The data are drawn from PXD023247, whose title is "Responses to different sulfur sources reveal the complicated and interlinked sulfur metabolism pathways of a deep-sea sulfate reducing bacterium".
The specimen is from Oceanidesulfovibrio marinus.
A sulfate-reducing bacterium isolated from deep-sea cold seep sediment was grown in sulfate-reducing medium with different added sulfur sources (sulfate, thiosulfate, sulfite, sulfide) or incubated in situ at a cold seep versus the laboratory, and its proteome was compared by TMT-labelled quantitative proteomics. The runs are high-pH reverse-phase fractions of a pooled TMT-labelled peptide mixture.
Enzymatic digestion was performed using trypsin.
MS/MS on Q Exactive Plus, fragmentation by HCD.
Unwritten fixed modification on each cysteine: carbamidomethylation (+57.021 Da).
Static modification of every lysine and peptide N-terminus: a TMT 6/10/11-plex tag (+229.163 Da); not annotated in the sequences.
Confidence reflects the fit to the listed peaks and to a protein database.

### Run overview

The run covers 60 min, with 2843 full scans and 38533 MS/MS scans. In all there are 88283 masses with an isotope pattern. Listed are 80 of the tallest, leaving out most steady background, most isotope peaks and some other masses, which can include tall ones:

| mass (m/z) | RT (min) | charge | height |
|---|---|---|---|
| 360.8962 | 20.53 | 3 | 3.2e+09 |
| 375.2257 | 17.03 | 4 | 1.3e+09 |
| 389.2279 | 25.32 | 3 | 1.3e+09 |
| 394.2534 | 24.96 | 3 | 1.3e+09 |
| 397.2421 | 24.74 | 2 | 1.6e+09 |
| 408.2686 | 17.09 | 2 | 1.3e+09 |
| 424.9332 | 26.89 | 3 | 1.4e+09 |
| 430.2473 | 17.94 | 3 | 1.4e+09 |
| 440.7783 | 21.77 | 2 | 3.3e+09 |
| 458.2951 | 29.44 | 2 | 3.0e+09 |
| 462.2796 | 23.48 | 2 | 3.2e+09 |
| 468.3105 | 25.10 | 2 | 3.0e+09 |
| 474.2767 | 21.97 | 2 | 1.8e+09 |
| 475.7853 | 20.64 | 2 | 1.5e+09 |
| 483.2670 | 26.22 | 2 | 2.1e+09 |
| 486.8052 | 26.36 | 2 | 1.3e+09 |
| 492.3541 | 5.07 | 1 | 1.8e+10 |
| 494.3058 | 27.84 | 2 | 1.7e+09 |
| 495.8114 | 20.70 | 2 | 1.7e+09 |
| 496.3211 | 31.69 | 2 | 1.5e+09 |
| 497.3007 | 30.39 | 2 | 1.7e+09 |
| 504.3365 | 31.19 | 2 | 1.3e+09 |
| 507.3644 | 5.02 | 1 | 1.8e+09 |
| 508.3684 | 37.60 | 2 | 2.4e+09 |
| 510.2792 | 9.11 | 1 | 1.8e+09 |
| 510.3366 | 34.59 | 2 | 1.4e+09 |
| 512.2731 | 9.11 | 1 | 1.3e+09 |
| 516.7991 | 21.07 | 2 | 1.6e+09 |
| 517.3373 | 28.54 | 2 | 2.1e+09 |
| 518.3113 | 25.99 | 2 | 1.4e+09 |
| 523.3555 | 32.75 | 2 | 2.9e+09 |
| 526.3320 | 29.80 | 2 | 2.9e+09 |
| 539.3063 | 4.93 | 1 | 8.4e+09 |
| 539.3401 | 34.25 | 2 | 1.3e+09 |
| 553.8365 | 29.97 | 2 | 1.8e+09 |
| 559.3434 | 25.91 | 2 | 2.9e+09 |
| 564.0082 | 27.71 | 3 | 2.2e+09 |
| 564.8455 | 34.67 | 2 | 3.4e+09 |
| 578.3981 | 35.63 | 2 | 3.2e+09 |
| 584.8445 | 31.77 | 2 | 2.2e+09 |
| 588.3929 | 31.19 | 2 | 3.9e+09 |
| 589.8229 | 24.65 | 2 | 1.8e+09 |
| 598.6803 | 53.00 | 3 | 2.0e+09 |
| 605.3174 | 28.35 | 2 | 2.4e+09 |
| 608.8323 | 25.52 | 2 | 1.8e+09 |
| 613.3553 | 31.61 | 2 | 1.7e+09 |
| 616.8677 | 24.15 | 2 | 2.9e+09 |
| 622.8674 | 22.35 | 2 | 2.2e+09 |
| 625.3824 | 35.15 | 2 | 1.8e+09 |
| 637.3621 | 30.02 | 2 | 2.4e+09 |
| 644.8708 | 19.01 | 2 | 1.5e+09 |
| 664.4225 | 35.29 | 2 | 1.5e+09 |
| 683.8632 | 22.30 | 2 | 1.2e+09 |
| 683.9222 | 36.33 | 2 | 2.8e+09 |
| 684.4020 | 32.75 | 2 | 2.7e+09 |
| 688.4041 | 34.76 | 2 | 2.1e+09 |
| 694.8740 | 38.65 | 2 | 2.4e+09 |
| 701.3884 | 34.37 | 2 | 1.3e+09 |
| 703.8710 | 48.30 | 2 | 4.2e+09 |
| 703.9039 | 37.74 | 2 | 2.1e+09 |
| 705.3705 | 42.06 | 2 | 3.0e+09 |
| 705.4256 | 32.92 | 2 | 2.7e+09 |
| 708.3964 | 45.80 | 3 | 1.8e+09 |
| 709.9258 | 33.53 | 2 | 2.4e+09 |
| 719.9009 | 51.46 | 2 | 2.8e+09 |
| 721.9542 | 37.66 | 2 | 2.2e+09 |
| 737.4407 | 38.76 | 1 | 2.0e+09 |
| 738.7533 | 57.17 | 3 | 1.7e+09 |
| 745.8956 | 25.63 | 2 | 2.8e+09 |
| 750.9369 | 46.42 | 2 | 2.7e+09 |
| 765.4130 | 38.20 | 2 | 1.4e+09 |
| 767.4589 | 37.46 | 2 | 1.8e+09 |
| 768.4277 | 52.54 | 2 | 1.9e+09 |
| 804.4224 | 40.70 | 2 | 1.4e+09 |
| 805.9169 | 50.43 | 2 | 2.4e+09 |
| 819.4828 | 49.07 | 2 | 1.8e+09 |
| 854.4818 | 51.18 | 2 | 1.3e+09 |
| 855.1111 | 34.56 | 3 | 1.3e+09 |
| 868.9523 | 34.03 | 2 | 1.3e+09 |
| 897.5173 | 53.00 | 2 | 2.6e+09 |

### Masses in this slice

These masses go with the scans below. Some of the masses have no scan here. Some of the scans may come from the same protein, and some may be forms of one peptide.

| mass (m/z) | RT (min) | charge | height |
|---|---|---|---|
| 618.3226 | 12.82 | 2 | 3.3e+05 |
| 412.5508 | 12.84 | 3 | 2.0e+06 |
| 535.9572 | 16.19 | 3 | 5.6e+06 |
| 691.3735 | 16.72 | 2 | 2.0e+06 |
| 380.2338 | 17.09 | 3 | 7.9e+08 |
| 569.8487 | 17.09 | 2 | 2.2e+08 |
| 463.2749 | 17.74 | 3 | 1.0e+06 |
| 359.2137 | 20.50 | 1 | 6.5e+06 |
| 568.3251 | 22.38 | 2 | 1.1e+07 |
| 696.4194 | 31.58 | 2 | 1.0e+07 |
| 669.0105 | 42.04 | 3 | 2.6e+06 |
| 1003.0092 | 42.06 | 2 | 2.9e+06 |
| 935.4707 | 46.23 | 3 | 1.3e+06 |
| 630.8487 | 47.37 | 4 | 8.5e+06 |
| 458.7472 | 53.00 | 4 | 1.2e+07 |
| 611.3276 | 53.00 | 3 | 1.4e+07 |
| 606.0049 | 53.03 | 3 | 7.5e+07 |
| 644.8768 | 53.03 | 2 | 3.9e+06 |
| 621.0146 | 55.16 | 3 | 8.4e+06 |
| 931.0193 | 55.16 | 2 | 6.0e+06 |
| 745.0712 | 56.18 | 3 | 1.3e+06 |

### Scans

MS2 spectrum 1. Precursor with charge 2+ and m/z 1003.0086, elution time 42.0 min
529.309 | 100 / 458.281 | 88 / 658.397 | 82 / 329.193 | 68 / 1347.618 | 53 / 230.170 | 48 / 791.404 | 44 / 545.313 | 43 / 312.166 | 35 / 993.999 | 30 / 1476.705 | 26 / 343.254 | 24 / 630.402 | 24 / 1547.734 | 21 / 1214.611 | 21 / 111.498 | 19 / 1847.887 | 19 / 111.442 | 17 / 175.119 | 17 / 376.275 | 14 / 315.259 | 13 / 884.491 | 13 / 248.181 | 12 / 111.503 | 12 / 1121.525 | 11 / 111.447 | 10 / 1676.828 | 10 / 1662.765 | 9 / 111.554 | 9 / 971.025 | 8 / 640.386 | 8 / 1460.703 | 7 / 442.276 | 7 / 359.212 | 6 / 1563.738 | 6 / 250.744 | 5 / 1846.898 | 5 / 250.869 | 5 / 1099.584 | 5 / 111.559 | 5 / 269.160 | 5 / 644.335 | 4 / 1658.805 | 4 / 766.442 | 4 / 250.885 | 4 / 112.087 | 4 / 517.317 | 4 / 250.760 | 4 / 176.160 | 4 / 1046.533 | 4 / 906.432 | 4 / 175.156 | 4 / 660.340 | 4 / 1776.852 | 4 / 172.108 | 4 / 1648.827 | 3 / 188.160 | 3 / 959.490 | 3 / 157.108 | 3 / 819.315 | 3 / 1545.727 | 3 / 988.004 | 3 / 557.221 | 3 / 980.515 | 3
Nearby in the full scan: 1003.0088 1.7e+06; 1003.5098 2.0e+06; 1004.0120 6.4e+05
Call: LDSLPESQDFDSIPGR
Chance of being right: 0.99
Protein: Copper-translocating P-type ATPase (DQK91_18385, A0A6M4XHI9)
Fragment ions: {"112.087": "imm. R-NH3", "157.108": "y1-H2O", "175.119": "y1", "230.170": "tag ion", "312.166": "y3-NH3", "315.259": "a1", "329.193": "y3", "343.254": "b1", "442.276": "y4", "458.281": "b2", "517.317": "a3", "529.309": "y5", "545.313": "b3", "557.221": "int(PESQD)", "630.402": "a4", "640.386": "b4-H2O", "644.335": "y6", "658.397": "b4", "791.404": "y7", "884.491": "b6", "906.432": "y8", "993.999": "parent-H2O++", "1099.584": "b8", "1121.525": "y10", "1214.611": "b9", "1347.618": "y12", "1460.703": "y13", "1476.705": "b11", "1545.727": "b12-H2O", "1547.734": "y14", "1563.738": "b12", "1648.827": "a13", "1658.805": "b13-H2O", "1662.765": "y15", "1676.828": "b13"}

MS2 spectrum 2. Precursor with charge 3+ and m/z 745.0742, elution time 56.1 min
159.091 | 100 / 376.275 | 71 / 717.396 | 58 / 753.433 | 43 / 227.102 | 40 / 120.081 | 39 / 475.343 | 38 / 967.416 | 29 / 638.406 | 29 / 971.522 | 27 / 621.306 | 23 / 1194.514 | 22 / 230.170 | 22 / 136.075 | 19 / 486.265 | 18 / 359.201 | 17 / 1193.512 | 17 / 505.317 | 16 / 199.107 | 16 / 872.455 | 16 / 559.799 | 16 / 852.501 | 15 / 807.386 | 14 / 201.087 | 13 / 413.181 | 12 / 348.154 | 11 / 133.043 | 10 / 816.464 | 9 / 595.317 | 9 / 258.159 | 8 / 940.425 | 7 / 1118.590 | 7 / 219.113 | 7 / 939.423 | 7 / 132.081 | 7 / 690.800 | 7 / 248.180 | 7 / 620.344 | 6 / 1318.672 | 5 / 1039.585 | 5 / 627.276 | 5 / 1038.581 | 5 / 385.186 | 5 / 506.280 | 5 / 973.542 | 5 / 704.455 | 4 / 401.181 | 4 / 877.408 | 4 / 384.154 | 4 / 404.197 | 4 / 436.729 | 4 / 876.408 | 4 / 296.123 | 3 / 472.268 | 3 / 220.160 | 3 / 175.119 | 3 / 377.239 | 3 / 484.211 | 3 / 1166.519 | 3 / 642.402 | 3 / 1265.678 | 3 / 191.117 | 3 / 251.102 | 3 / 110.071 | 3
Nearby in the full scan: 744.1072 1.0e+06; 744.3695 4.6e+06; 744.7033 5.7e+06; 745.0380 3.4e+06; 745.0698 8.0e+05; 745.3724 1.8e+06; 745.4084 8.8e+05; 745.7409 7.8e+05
Call: ELGLDDVFAEVVPDEK
Chance of being right: 0.99
Protein: Copper-translocating P-type ATPase (DQK91_18385, A0A6M4XHI9)
Fragment ions: {"120.081": "imm. F", "230.170": "tag ion", "348.154": "int(FAE)", "359.201": "y4++", "376.275": "y1", "505.317": "y2", "620.344": "y3", "642.402": "b4", "717.396": "y4", "816.464": "y5", "872.455": "b6", "971.522": "b7", "1118.590": "b8", "1318.672": "b10"}
Probably mixed in: FEDWCPEWVDYVK/3 at m/z 744.37, with y2 475.343, b2 506.280, b3 621.306, y3 638.406, y4 753.433, b4 807.386, y5 852.501, b5 967.416, y6 1038.581, b7 1193.512

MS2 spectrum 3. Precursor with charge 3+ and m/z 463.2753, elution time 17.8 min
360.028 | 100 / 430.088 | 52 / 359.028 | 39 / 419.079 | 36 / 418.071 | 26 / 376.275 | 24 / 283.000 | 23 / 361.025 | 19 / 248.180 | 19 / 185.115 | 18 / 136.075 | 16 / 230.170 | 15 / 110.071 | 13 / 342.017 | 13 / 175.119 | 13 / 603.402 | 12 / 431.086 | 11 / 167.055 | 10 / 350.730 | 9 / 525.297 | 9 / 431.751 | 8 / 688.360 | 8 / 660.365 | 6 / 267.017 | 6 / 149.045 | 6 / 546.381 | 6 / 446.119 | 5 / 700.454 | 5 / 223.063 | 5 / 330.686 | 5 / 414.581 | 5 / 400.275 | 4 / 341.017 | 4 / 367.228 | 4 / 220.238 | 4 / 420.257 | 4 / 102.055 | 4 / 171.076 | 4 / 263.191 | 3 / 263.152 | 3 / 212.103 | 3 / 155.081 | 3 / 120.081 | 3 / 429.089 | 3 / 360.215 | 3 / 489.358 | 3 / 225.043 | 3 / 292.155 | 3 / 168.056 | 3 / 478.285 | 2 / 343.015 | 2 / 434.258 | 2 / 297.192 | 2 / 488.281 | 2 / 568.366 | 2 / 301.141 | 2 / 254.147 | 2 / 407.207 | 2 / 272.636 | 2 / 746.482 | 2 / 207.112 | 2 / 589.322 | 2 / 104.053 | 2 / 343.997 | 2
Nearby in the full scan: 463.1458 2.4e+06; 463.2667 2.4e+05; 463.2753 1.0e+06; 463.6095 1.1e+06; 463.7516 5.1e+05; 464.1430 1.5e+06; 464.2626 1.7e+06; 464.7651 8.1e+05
Call: HTGYPGGIK
Chance of being right: 0.99
Protein: Large ribosomal subunit protein uL13 (rplM, A0A6P1ZMX9)
Fragment ions: {"110.071": "imm. H", "136.075": "imm. Y", "230.170": "tag ion", "254.147": "b3-H2O++", "263.152": "b3++", "350.730": "y5++", "367.228": "b1", "376.275": "y1", "489.358": "y2", "525.297": "b3", "546.381": "y3", "603.402": "y4", "660.365": "a4", "688.360": "b4", "700.454": "y5"}

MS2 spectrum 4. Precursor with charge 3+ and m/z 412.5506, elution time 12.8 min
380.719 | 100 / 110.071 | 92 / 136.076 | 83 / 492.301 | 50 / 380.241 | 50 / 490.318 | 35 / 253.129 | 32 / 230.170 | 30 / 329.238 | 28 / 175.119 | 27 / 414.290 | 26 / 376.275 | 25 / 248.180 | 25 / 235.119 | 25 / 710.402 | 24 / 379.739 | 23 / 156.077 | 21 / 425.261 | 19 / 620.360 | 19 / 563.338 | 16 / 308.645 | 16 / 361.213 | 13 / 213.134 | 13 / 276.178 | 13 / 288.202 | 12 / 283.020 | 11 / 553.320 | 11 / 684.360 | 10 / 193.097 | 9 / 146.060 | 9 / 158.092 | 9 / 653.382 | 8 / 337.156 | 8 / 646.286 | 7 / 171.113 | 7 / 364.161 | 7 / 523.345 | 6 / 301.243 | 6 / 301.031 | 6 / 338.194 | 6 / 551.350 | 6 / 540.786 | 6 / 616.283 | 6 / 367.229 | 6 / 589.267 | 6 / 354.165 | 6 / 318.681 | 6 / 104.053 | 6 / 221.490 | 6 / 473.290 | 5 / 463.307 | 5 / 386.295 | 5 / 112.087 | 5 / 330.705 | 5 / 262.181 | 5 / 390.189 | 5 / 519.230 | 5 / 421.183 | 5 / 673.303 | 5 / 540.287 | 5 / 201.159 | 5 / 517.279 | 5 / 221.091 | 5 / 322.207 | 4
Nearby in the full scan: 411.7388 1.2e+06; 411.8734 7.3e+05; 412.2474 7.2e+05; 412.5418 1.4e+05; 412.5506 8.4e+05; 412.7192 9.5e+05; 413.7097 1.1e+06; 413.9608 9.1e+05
Call: VYAGPEHPH
Chance of being right: 0.99
Protein: Large ribosomal subunit protein uL13 (rplM, A0A6P1ZMX9)
Fragment ions: {"110.071": "imm. H", "136.076": "imm. Y", "156.077": "y1", "230.170": "tag ion", "235.119": "y2-H2O", "253.129": "y2", "301.243": "a1", "308.645": "y5++", "329.238": "b1", "337.156": "y6++", "364.161": "int(PEH)", "390.189": "y3", "421.183": "int(GPEH)", "492.301": "b2", "519.230": "y4", "540.786": "b8++", "563.338": "b3", "616.283": "y5", "620.360": "b4", "673.303": "y6"}

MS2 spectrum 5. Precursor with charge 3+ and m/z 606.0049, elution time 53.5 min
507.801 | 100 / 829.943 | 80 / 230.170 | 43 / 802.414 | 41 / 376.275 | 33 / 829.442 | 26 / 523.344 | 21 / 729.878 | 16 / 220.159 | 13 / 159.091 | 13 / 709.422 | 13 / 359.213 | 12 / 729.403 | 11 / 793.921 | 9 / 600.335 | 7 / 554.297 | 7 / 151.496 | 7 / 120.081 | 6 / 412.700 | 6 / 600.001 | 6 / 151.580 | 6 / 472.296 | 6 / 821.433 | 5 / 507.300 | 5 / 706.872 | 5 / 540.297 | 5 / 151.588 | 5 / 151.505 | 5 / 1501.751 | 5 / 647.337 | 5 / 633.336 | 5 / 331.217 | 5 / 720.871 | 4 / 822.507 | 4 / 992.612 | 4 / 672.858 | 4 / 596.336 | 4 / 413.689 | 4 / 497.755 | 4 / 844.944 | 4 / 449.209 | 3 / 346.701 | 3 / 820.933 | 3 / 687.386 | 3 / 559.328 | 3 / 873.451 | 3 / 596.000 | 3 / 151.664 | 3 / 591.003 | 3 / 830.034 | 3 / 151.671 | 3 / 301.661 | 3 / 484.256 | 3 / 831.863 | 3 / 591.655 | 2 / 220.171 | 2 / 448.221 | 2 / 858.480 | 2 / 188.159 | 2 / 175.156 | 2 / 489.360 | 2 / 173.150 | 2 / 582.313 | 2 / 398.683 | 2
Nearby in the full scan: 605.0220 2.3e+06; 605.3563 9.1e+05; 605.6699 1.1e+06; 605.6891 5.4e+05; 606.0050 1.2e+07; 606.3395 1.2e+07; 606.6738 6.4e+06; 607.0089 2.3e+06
Call: not identified

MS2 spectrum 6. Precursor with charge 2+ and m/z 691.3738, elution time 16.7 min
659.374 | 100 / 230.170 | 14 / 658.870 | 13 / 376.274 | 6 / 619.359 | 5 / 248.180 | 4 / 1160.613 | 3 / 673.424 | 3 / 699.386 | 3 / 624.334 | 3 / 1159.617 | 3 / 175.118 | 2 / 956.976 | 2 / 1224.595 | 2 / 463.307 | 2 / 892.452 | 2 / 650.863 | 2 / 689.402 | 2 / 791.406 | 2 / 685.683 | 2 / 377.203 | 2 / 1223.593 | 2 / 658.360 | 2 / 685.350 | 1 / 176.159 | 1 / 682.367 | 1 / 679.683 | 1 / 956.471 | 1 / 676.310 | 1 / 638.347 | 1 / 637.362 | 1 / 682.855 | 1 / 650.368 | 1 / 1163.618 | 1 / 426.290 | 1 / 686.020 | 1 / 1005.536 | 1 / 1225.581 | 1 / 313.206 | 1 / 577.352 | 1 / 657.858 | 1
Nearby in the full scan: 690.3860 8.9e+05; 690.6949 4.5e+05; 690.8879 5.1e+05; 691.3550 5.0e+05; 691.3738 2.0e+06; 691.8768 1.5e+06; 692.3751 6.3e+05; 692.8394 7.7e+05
Call: M(+15.99)LTGDNEK
Chance of being right: 0.85
Protein: Copper-translocating P-type ATPase (DQK91_18385, A0A6M4XHI9)
Fragment ions: {"230.170": "tag ion", "376.274": "y1", "377.203": "b1", "426.290": "b2-CH4SO", "619.359": "y3", "659.374": "parent-CH4SO++", "682.367": "parent-H2O++", "682.855": "parent-NH3++", "699.386": "b5-CH4SO", "791.406": "y5", "892.452": "y6", "1005.536": "y7"}

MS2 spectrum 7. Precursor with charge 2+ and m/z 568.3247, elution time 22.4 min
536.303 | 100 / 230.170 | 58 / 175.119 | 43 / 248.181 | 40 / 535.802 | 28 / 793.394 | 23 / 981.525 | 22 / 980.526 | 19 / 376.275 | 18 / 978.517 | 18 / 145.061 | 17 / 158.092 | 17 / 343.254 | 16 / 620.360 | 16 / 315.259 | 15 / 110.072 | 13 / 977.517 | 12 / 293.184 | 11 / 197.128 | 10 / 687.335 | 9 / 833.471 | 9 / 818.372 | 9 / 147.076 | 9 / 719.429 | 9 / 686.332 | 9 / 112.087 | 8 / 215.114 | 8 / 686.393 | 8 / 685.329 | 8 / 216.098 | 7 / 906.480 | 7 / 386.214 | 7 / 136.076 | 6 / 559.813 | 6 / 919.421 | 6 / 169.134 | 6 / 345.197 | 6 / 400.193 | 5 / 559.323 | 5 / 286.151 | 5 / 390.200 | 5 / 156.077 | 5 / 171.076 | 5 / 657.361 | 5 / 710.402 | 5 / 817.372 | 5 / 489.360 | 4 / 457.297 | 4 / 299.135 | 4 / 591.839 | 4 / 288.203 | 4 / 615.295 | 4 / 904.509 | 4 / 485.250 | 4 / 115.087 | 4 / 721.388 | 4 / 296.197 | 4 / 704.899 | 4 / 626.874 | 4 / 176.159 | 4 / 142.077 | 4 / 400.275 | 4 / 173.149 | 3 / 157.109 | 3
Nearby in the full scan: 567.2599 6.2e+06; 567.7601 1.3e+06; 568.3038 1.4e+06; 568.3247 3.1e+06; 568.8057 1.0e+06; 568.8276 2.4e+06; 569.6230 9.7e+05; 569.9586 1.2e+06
Call: IGGYVNAGR
Chance of being right: 0.99
Protein: Tetratricopeptide repeat-containing protein (E8L03_17825, A0ABX6NLT9)
Fragment ions: {"112.087": "imm. R-NH3", "136.076": "imm. Y", "157.109": "y1-H2O", "158.092": "y1-NH3", "175.119": "y1", "215.114": "y2-NH3", "230.170": "tag ion", "286.151": "y3-NH3", "315.259": "a1", "343.254": "b1", "400.193": "y4-NH3", "400.275": "b2", "457.297": "b3", "559.323": "parent-H2O++", "559.813": "parent-NH3++", "620.360": "b4", "719.429": "b5", "793.394": "y8", "833.471": "b6", "904.509": "b7"}

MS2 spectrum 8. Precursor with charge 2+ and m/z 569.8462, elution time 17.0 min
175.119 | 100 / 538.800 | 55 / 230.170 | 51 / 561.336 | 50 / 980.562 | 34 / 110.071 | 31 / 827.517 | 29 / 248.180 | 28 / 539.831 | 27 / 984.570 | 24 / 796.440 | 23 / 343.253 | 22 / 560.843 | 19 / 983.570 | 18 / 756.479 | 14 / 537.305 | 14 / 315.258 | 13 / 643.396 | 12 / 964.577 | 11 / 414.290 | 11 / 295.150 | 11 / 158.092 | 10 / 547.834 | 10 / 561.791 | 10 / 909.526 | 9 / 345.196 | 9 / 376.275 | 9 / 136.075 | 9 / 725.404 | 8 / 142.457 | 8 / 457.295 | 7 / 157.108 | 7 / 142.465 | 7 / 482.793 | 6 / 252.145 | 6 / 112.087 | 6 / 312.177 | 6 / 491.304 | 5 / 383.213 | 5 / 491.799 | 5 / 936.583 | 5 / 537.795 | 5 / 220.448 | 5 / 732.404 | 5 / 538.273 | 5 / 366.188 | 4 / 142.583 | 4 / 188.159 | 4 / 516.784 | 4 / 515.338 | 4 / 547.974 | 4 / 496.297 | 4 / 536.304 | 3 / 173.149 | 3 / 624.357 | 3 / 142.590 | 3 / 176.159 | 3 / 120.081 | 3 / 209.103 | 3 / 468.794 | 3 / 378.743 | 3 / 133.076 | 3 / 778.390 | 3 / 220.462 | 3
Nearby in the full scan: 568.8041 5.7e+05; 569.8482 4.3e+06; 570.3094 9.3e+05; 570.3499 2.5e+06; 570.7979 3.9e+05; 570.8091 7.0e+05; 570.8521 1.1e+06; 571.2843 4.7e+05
Call: LATQIAHR
Chance of being right: 0.90
Protein: Large ribosomal subunit protein uL13 (rplM, A0A6P1ZMX9)
Fragment ions: {"110.071": "imm. H", "112.087": "imm. R-NH3", "157.108": "y1-H2O", "158.092": "y1-NH3", "175.119": "y1", "209.103": "int(AH)", "230.170": "tag ion", "295.150": "y2-NH3", "312.177": "y2", "315.258": "a1", "343.253": "b1", "366.188": "y3-NH3", "383.213": "y3", "414.290": "b2", "482.793": "b7++", "496.297": "y4", "515.338": "b3", "560.843": "parent-H2O++", "561.336": "parent-NH3++", "624.357": "y5", "643.396": "b4", "725.404": "y6", "756.479": "b5", "796.440": "y7", "827.517": "b6", "936.583": "a7", "964.577": "b7"}

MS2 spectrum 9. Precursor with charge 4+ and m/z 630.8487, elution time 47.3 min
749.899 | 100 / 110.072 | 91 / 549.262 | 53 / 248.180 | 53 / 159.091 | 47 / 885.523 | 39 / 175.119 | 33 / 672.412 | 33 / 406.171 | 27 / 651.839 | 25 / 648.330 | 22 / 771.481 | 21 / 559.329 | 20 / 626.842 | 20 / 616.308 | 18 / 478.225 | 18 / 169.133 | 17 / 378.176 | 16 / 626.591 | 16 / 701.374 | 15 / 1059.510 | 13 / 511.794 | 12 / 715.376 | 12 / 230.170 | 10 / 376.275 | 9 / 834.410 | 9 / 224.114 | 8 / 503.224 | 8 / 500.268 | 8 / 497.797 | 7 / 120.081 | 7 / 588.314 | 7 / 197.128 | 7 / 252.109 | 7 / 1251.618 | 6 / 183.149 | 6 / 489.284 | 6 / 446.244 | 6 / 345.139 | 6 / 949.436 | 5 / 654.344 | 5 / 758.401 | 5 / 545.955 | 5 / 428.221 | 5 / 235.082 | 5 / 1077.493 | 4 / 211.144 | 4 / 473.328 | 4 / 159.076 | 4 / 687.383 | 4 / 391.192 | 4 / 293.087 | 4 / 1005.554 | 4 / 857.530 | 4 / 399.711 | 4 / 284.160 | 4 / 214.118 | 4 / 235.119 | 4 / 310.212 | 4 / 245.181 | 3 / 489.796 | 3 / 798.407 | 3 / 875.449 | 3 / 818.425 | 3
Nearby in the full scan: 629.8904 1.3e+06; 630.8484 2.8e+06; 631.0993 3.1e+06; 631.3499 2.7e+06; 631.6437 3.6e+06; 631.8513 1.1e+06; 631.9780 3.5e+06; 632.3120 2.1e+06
Call: none found

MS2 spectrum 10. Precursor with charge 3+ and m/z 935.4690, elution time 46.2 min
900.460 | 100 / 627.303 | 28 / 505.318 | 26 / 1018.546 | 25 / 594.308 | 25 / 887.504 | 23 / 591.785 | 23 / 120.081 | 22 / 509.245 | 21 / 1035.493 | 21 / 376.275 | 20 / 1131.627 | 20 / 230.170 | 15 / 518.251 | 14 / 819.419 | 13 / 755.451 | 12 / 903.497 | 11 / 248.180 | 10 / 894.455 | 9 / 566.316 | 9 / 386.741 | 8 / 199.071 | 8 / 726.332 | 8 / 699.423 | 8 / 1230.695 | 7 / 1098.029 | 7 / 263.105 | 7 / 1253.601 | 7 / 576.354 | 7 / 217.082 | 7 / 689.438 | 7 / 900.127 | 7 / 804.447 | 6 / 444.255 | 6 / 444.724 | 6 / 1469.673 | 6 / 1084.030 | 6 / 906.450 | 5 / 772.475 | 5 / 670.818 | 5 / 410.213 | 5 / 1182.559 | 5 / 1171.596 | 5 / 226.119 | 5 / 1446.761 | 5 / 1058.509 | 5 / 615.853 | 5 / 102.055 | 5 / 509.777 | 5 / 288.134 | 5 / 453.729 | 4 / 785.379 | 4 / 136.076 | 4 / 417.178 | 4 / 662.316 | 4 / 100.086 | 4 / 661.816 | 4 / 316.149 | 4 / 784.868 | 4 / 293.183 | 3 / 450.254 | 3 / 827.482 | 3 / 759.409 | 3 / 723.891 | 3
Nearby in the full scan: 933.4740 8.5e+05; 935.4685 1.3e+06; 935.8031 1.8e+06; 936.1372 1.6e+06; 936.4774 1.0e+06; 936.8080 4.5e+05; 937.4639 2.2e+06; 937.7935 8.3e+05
Call: AFLNEVNQM(+15.99)NQVIEELDRPTQA
Chance of being right: 0.60
Protein: Hydrogenase iron-sulfur subunit (DQK91_16365, A0A6P1ZGL7), if the peptide is right
Fragment ions: {"102.055": "imm. E", "120.081": "imm. F", "230.170": "tag ion", "804.447": "b5", "903.497": "b6", "1058.509": "y9", "1171.596": "y10"}

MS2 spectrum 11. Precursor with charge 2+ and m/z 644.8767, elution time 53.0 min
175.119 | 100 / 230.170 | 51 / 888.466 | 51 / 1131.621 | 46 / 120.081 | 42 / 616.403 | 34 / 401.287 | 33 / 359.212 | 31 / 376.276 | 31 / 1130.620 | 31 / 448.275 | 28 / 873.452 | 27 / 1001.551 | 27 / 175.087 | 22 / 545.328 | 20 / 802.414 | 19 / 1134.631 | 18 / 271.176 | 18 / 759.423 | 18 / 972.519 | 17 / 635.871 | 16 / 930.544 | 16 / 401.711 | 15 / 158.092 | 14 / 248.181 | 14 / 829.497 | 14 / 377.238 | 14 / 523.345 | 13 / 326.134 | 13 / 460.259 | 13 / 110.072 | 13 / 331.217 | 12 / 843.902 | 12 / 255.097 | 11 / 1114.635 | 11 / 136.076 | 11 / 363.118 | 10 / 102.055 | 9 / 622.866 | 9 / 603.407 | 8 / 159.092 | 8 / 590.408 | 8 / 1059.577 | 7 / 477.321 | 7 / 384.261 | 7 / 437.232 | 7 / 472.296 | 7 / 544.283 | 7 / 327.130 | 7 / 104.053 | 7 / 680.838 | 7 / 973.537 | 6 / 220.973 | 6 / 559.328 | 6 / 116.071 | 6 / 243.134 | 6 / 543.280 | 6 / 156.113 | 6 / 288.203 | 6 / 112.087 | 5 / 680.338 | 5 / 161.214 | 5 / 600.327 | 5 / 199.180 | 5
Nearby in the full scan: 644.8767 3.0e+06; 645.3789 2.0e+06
Call: ETWLELLR
Chance of being right: 0.99
Protein: Sugar phosphate isomerase/epimerase (E8L03_15195, A0ABX6NJI6)
Fragment ions: {"102.055": "imm. E", "112.087": "imm. R-NH3", "158.092": "y1-NH3", "159.092": "imm. W", "175.119": "y1", "230.170": "tag ion", "271.176": "y2-NH3", "288.203": "y2", "331.217": "a1", "359.212": "b1", "384.261": "y3-NH3", "401.287": "y3", "460.259": "b2", "635.871": "parent-H2O++", "759.423": "b4", "829.497": "y6", "888.466": "b5", "930.544": "y7", "1001.551": "b6", "1114.635": "b7"}

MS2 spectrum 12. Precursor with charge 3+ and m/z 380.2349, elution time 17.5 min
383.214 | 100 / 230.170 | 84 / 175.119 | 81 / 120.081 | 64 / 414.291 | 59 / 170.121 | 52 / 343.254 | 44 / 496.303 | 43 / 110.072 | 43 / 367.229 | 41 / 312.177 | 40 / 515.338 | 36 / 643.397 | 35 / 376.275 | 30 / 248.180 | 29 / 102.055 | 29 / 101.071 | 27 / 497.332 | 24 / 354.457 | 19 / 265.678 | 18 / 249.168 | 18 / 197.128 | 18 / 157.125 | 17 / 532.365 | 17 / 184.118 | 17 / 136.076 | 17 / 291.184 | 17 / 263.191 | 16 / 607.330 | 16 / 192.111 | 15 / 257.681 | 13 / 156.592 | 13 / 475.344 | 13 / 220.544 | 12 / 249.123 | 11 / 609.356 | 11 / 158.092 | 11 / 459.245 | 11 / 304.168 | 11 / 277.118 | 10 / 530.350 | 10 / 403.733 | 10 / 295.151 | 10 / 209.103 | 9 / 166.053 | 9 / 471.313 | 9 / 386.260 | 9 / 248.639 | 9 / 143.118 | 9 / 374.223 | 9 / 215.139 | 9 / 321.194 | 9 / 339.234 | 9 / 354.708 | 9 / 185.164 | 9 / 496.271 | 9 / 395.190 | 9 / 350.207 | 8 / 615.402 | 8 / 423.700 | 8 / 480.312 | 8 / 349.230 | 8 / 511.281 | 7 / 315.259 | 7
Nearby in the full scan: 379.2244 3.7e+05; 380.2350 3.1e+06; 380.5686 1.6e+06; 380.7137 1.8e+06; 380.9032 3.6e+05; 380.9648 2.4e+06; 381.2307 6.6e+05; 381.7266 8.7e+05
The same neutral mass as scan 8, in a different charge state. Recurring here: scan 8's b1, b2, b3, b4, y1, y2, y3 and y4.
Call: LATQIAHR
Chance of being right: 0.99
Protein: Large ribosomal subunit protein uL13 (rplM, A0A6P1ZMX9)
Fragment ions: {"101.071": "imm. Q", "110.072": "imm. H", "156.592": "y2++", "158.092": "y1-NH3", "175.119": "y1", "192.111": "y3++", "209.103": "int(AH)", "230.170": "tag ion", "295.151": "y2-NH3", "304.168": "y5-NH3++", "312.177": "y2", "315.259": "a1", "343.254": "b1", "383.214": "y3", "414.291": "b2", "496.303": "y4", "497.332": "b3-H2O", "515.338": "b3", "607.330": "y5-NH3", "615.402": "a4", "643.397": "b4"}

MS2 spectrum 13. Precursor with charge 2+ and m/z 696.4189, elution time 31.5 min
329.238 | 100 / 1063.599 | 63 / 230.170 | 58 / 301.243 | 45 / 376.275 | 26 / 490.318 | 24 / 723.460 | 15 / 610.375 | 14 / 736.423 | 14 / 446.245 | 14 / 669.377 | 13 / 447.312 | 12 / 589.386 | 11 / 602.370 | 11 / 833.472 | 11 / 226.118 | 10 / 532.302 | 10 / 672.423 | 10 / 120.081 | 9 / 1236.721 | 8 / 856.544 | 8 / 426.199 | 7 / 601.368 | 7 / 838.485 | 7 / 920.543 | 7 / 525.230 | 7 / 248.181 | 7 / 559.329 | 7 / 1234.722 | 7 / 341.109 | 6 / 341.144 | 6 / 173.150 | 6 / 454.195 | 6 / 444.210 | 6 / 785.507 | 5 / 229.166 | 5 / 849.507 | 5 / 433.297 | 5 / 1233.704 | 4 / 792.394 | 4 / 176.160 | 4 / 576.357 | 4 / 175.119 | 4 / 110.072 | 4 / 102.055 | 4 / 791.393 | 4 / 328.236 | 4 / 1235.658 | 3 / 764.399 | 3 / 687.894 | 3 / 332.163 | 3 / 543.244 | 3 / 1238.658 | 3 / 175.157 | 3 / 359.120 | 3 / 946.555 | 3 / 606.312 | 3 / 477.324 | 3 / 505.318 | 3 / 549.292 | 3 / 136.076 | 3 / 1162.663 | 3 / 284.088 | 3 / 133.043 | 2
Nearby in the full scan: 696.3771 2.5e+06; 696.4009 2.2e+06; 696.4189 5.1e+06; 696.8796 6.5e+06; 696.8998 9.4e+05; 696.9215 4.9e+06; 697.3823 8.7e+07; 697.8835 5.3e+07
Call: VPQDIYAK
Chance of being right: 0.99
Protein: Tetratricopeptide repeat-containing protein (E8L03_17825, A0ABX6NLT9)
Fragment ions: {"136.076": "imm. Y", "226.118": "int(PQ)", "230.170": "tag ion", "301.243": "a1", "329.238": "b1", "341.144": "int(PQD)", "376.275": "y1", "447.312": "y2", "532.302": "y7++", "610.375": "y3", "669.377": "b4", "723.460": "y4", "838.485": "y5", "1063.599": "y7"}

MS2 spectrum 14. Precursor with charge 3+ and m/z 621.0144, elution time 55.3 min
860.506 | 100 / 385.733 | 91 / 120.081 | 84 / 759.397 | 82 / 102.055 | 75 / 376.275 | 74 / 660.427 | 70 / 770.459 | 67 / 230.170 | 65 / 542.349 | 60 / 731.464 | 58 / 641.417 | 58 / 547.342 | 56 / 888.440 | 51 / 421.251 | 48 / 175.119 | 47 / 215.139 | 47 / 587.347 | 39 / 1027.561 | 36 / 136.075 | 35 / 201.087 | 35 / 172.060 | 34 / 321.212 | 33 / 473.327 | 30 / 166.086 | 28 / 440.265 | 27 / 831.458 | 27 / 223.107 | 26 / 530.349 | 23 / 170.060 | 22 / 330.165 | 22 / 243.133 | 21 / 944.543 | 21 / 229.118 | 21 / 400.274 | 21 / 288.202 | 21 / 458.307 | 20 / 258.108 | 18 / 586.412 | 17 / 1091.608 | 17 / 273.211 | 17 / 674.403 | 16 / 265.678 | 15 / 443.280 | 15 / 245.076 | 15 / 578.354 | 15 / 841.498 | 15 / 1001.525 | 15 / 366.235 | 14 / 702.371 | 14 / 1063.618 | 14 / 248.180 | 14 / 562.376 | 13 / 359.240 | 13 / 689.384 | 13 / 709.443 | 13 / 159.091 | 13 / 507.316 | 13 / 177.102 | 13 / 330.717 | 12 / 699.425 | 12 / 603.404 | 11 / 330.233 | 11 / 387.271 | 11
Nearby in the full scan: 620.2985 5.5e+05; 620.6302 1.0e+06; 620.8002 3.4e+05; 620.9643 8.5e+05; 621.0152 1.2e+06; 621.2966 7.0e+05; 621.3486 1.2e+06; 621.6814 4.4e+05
Call: AVFLAELEGDEAVLR
Chance of being right: 0.99
Protein: Tetratricopeptide repeat-containing protein (E8L03_17825, A0ABX6NLT9)
Fragment ions: {"102.055": "imm. E", "120.081": "imm. F", "175.119": "y1", "230.170": "tag ion", "273.211": "a1", "288.202": "y2", "387.271": "y3", "400.274": "b2", "458.307": "y4", "547.342": "b3", "587.347": "y5", "660.427": "b4", "702.371": "y6", "731.464": "b5", "759.397": "y7", "860.506": "b6", "888.440": "y8", "1001.525": "y9"}

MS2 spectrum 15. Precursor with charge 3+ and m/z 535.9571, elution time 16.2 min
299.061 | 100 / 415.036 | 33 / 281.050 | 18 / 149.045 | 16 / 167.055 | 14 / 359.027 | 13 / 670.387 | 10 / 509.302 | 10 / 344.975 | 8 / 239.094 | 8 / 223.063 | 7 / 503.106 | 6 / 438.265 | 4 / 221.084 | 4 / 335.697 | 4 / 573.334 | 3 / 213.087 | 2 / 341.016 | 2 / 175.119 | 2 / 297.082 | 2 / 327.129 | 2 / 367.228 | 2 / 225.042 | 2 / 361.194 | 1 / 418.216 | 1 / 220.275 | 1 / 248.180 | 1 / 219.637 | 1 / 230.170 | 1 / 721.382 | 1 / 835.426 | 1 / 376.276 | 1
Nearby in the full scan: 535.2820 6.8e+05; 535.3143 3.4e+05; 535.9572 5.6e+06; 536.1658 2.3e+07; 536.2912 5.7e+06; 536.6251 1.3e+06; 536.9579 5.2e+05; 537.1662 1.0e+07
Call: HAAPDNTPGELVR
Chance of being right: 0.90
Protein: Tetratricopeptide repeat-containing protein (E8L03_17825, A0ABX6NLT9)
Fragment ions: {"175.119": "y1", "219.637": "b2++", "230.170": "tag ion", "335.697": "y6++", "361.194": "b5++", "367.228": "b1", "418.216": "b6++", "438.265": "b2", "509.302": "b3", "573.334": "y5", "670.387": "y6", "721.382": "b5", "835.426": "b6"}

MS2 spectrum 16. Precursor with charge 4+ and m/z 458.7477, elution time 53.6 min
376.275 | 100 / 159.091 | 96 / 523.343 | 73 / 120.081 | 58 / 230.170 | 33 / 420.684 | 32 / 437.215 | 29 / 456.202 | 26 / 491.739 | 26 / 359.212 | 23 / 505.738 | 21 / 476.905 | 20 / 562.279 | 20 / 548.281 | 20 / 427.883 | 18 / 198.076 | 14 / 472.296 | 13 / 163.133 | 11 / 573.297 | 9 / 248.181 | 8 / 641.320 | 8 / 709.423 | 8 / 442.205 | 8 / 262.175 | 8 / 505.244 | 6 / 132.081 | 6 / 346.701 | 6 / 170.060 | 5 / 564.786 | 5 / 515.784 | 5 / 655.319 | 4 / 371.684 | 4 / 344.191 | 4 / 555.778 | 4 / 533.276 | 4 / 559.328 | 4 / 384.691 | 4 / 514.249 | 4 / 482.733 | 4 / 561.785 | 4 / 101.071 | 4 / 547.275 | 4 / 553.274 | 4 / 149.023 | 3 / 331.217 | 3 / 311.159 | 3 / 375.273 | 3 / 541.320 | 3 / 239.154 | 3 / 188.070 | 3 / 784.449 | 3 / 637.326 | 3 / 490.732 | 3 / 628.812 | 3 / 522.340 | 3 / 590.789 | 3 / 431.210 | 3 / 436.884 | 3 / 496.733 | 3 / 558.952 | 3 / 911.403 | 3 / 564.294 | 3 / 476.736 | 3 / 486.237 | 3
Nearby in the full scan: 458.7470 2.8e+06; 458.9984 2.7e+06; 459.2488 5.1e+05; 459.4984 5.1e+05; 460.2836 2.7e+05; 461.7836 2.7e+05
Call: ELSQDAVLWFK with a calcium ion in place of two protons (+37.947 Da) (unlocalised)
Chance of being right: 0.90
Protein: DUF4198 domain-containing protein (DQK91_18590, A0A6P1ZCS2)
Fragment ions: {"101.071": "imm. Q", "120.081": "imm. F", "159.091": "imm. W", "230.170": "tag ion", "262.175": "y2++", "331.217": "a1", "346.701": "y3-NH3++", "359.212": "b1", "376.275": "y1", "472.296": "b2", "523.343": "y2", "541.320": "b3-H2O", "559.328": "b3", "564.294": "y7-H2O++", "564.786": "y7-NH3++", "573.297": "y7++", "628.812": "y8-NH3++", "637.326": "y8++", "709.423": "y3", "911.403": "b6"}

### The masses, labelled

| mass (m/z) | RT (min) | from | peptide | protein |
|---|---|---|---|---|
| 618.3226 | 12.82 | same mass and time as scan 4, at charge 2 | VYAGPEHPH | rplM |
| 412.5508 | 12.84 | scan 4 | VYAGPEHPH | rplM |
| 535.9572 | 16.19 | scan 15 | HAAPDNTPGELVR | Tetratricopeptide repeat-containing protein (A0ABX6NLT9) |
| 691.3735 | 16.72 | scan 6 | M(+15.99)LTGDNEK | Copper-translocating P-type ATPase (A0A6M4XHI9) |
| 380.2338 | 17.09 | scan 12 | LATQIAHR | rplM |
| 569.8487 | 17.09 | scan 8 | LATQIAHR | rplM |
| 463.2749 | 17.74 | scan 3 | HTGYPGGIK | rplM |
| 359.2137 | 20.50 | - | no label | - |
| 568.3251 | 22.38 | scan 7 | IGGYVNAGR | Tetratricopeptide repeat-containing protein (A0ABX6NLT9) |
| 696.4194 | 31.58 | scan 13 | VPQDIYAK | Tetratricopeptide repeat-containing protein (A0ABX6NLT9) |
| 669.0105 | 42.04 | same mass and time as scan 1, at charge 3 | LDSLPESQDFDSIPGR | Copper-translocating P-type ATPase (A0A6M4XHI9) |
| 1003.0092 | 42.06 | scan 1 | LDSLPESQDFDSIPGR | Copper-translocating P-type ATPase (A0A6M4XHI9) |
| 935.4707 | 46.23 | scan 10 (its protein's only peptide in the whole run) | AFLNEVNQM(+15.99)NQVIEELDRPTQA (uncertain) | Hydrogenase iron-sulfur subunit (A0A6P1ZGL7), if the peptide is right (rests on one peptide) |
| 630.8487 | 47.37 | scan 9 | no label | - |
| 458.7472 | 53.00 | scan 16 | ELSQDAVLWFK, carrying a calcium ion in place of two protons (+37.947 Da) at an undetermined site | DUF4198 domain-containing protein (A0A6P1ZCS2) |
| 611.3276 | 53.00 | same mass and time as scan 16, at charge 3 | ELSQDAVLWFK with a calcium ion in place of two protons (+37.947 Da); the site is not settled | DUF4198 domain-containing protein (A0A6P1ZCS2) |
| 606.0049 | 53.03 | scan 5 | no label | - |
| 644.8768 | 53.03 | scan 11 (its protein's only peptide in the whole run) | ETWLELLR | Sugar phosphate isomerase/epimerase (A0ABX6NJI6) (rests on one peptide) |
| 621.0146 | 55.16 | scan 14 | AVFLAELEGDEAVLR | Tetratricopeptide repeat-containing protein (A0ABX6NLT9) |
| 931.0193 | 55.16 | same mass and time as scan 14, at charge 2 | AVFLAELEGDEAVLR | Tetratricopeptide repeat-containing protein (A0ABX6NLT9) |
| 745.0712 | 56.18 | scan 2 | ELGLDDVFAEVVPDEK | Copper-translocating P-type ATPase (A0A6M4XHI9) |

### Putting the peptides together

- Scans 1, 2 and 6: 3 peptides of Copper-translocating P-type ATPase (DQK91_18385, A0A6M4XHI9). These scans cover residues 393-408, 488-495 and 503-518 of its 649 residues.
- Scans 3, 4, 8 and 12: 3 peptides of Large ribosomal subunit protein uL13 (rplM, A0A6P1ZMX9). These scans cover residues 28-35, 77-85 and 124-132 of its 142 residues.
- Scans 7, 13, 14 and 15: 4 peptides of Tetratricopeptide repeat-containing protein (E8L03_17825, A0ABX6NLT9). These scans cover residues 400-412, 493-501, 733-747 and 1105-1112 of its 1228 residues.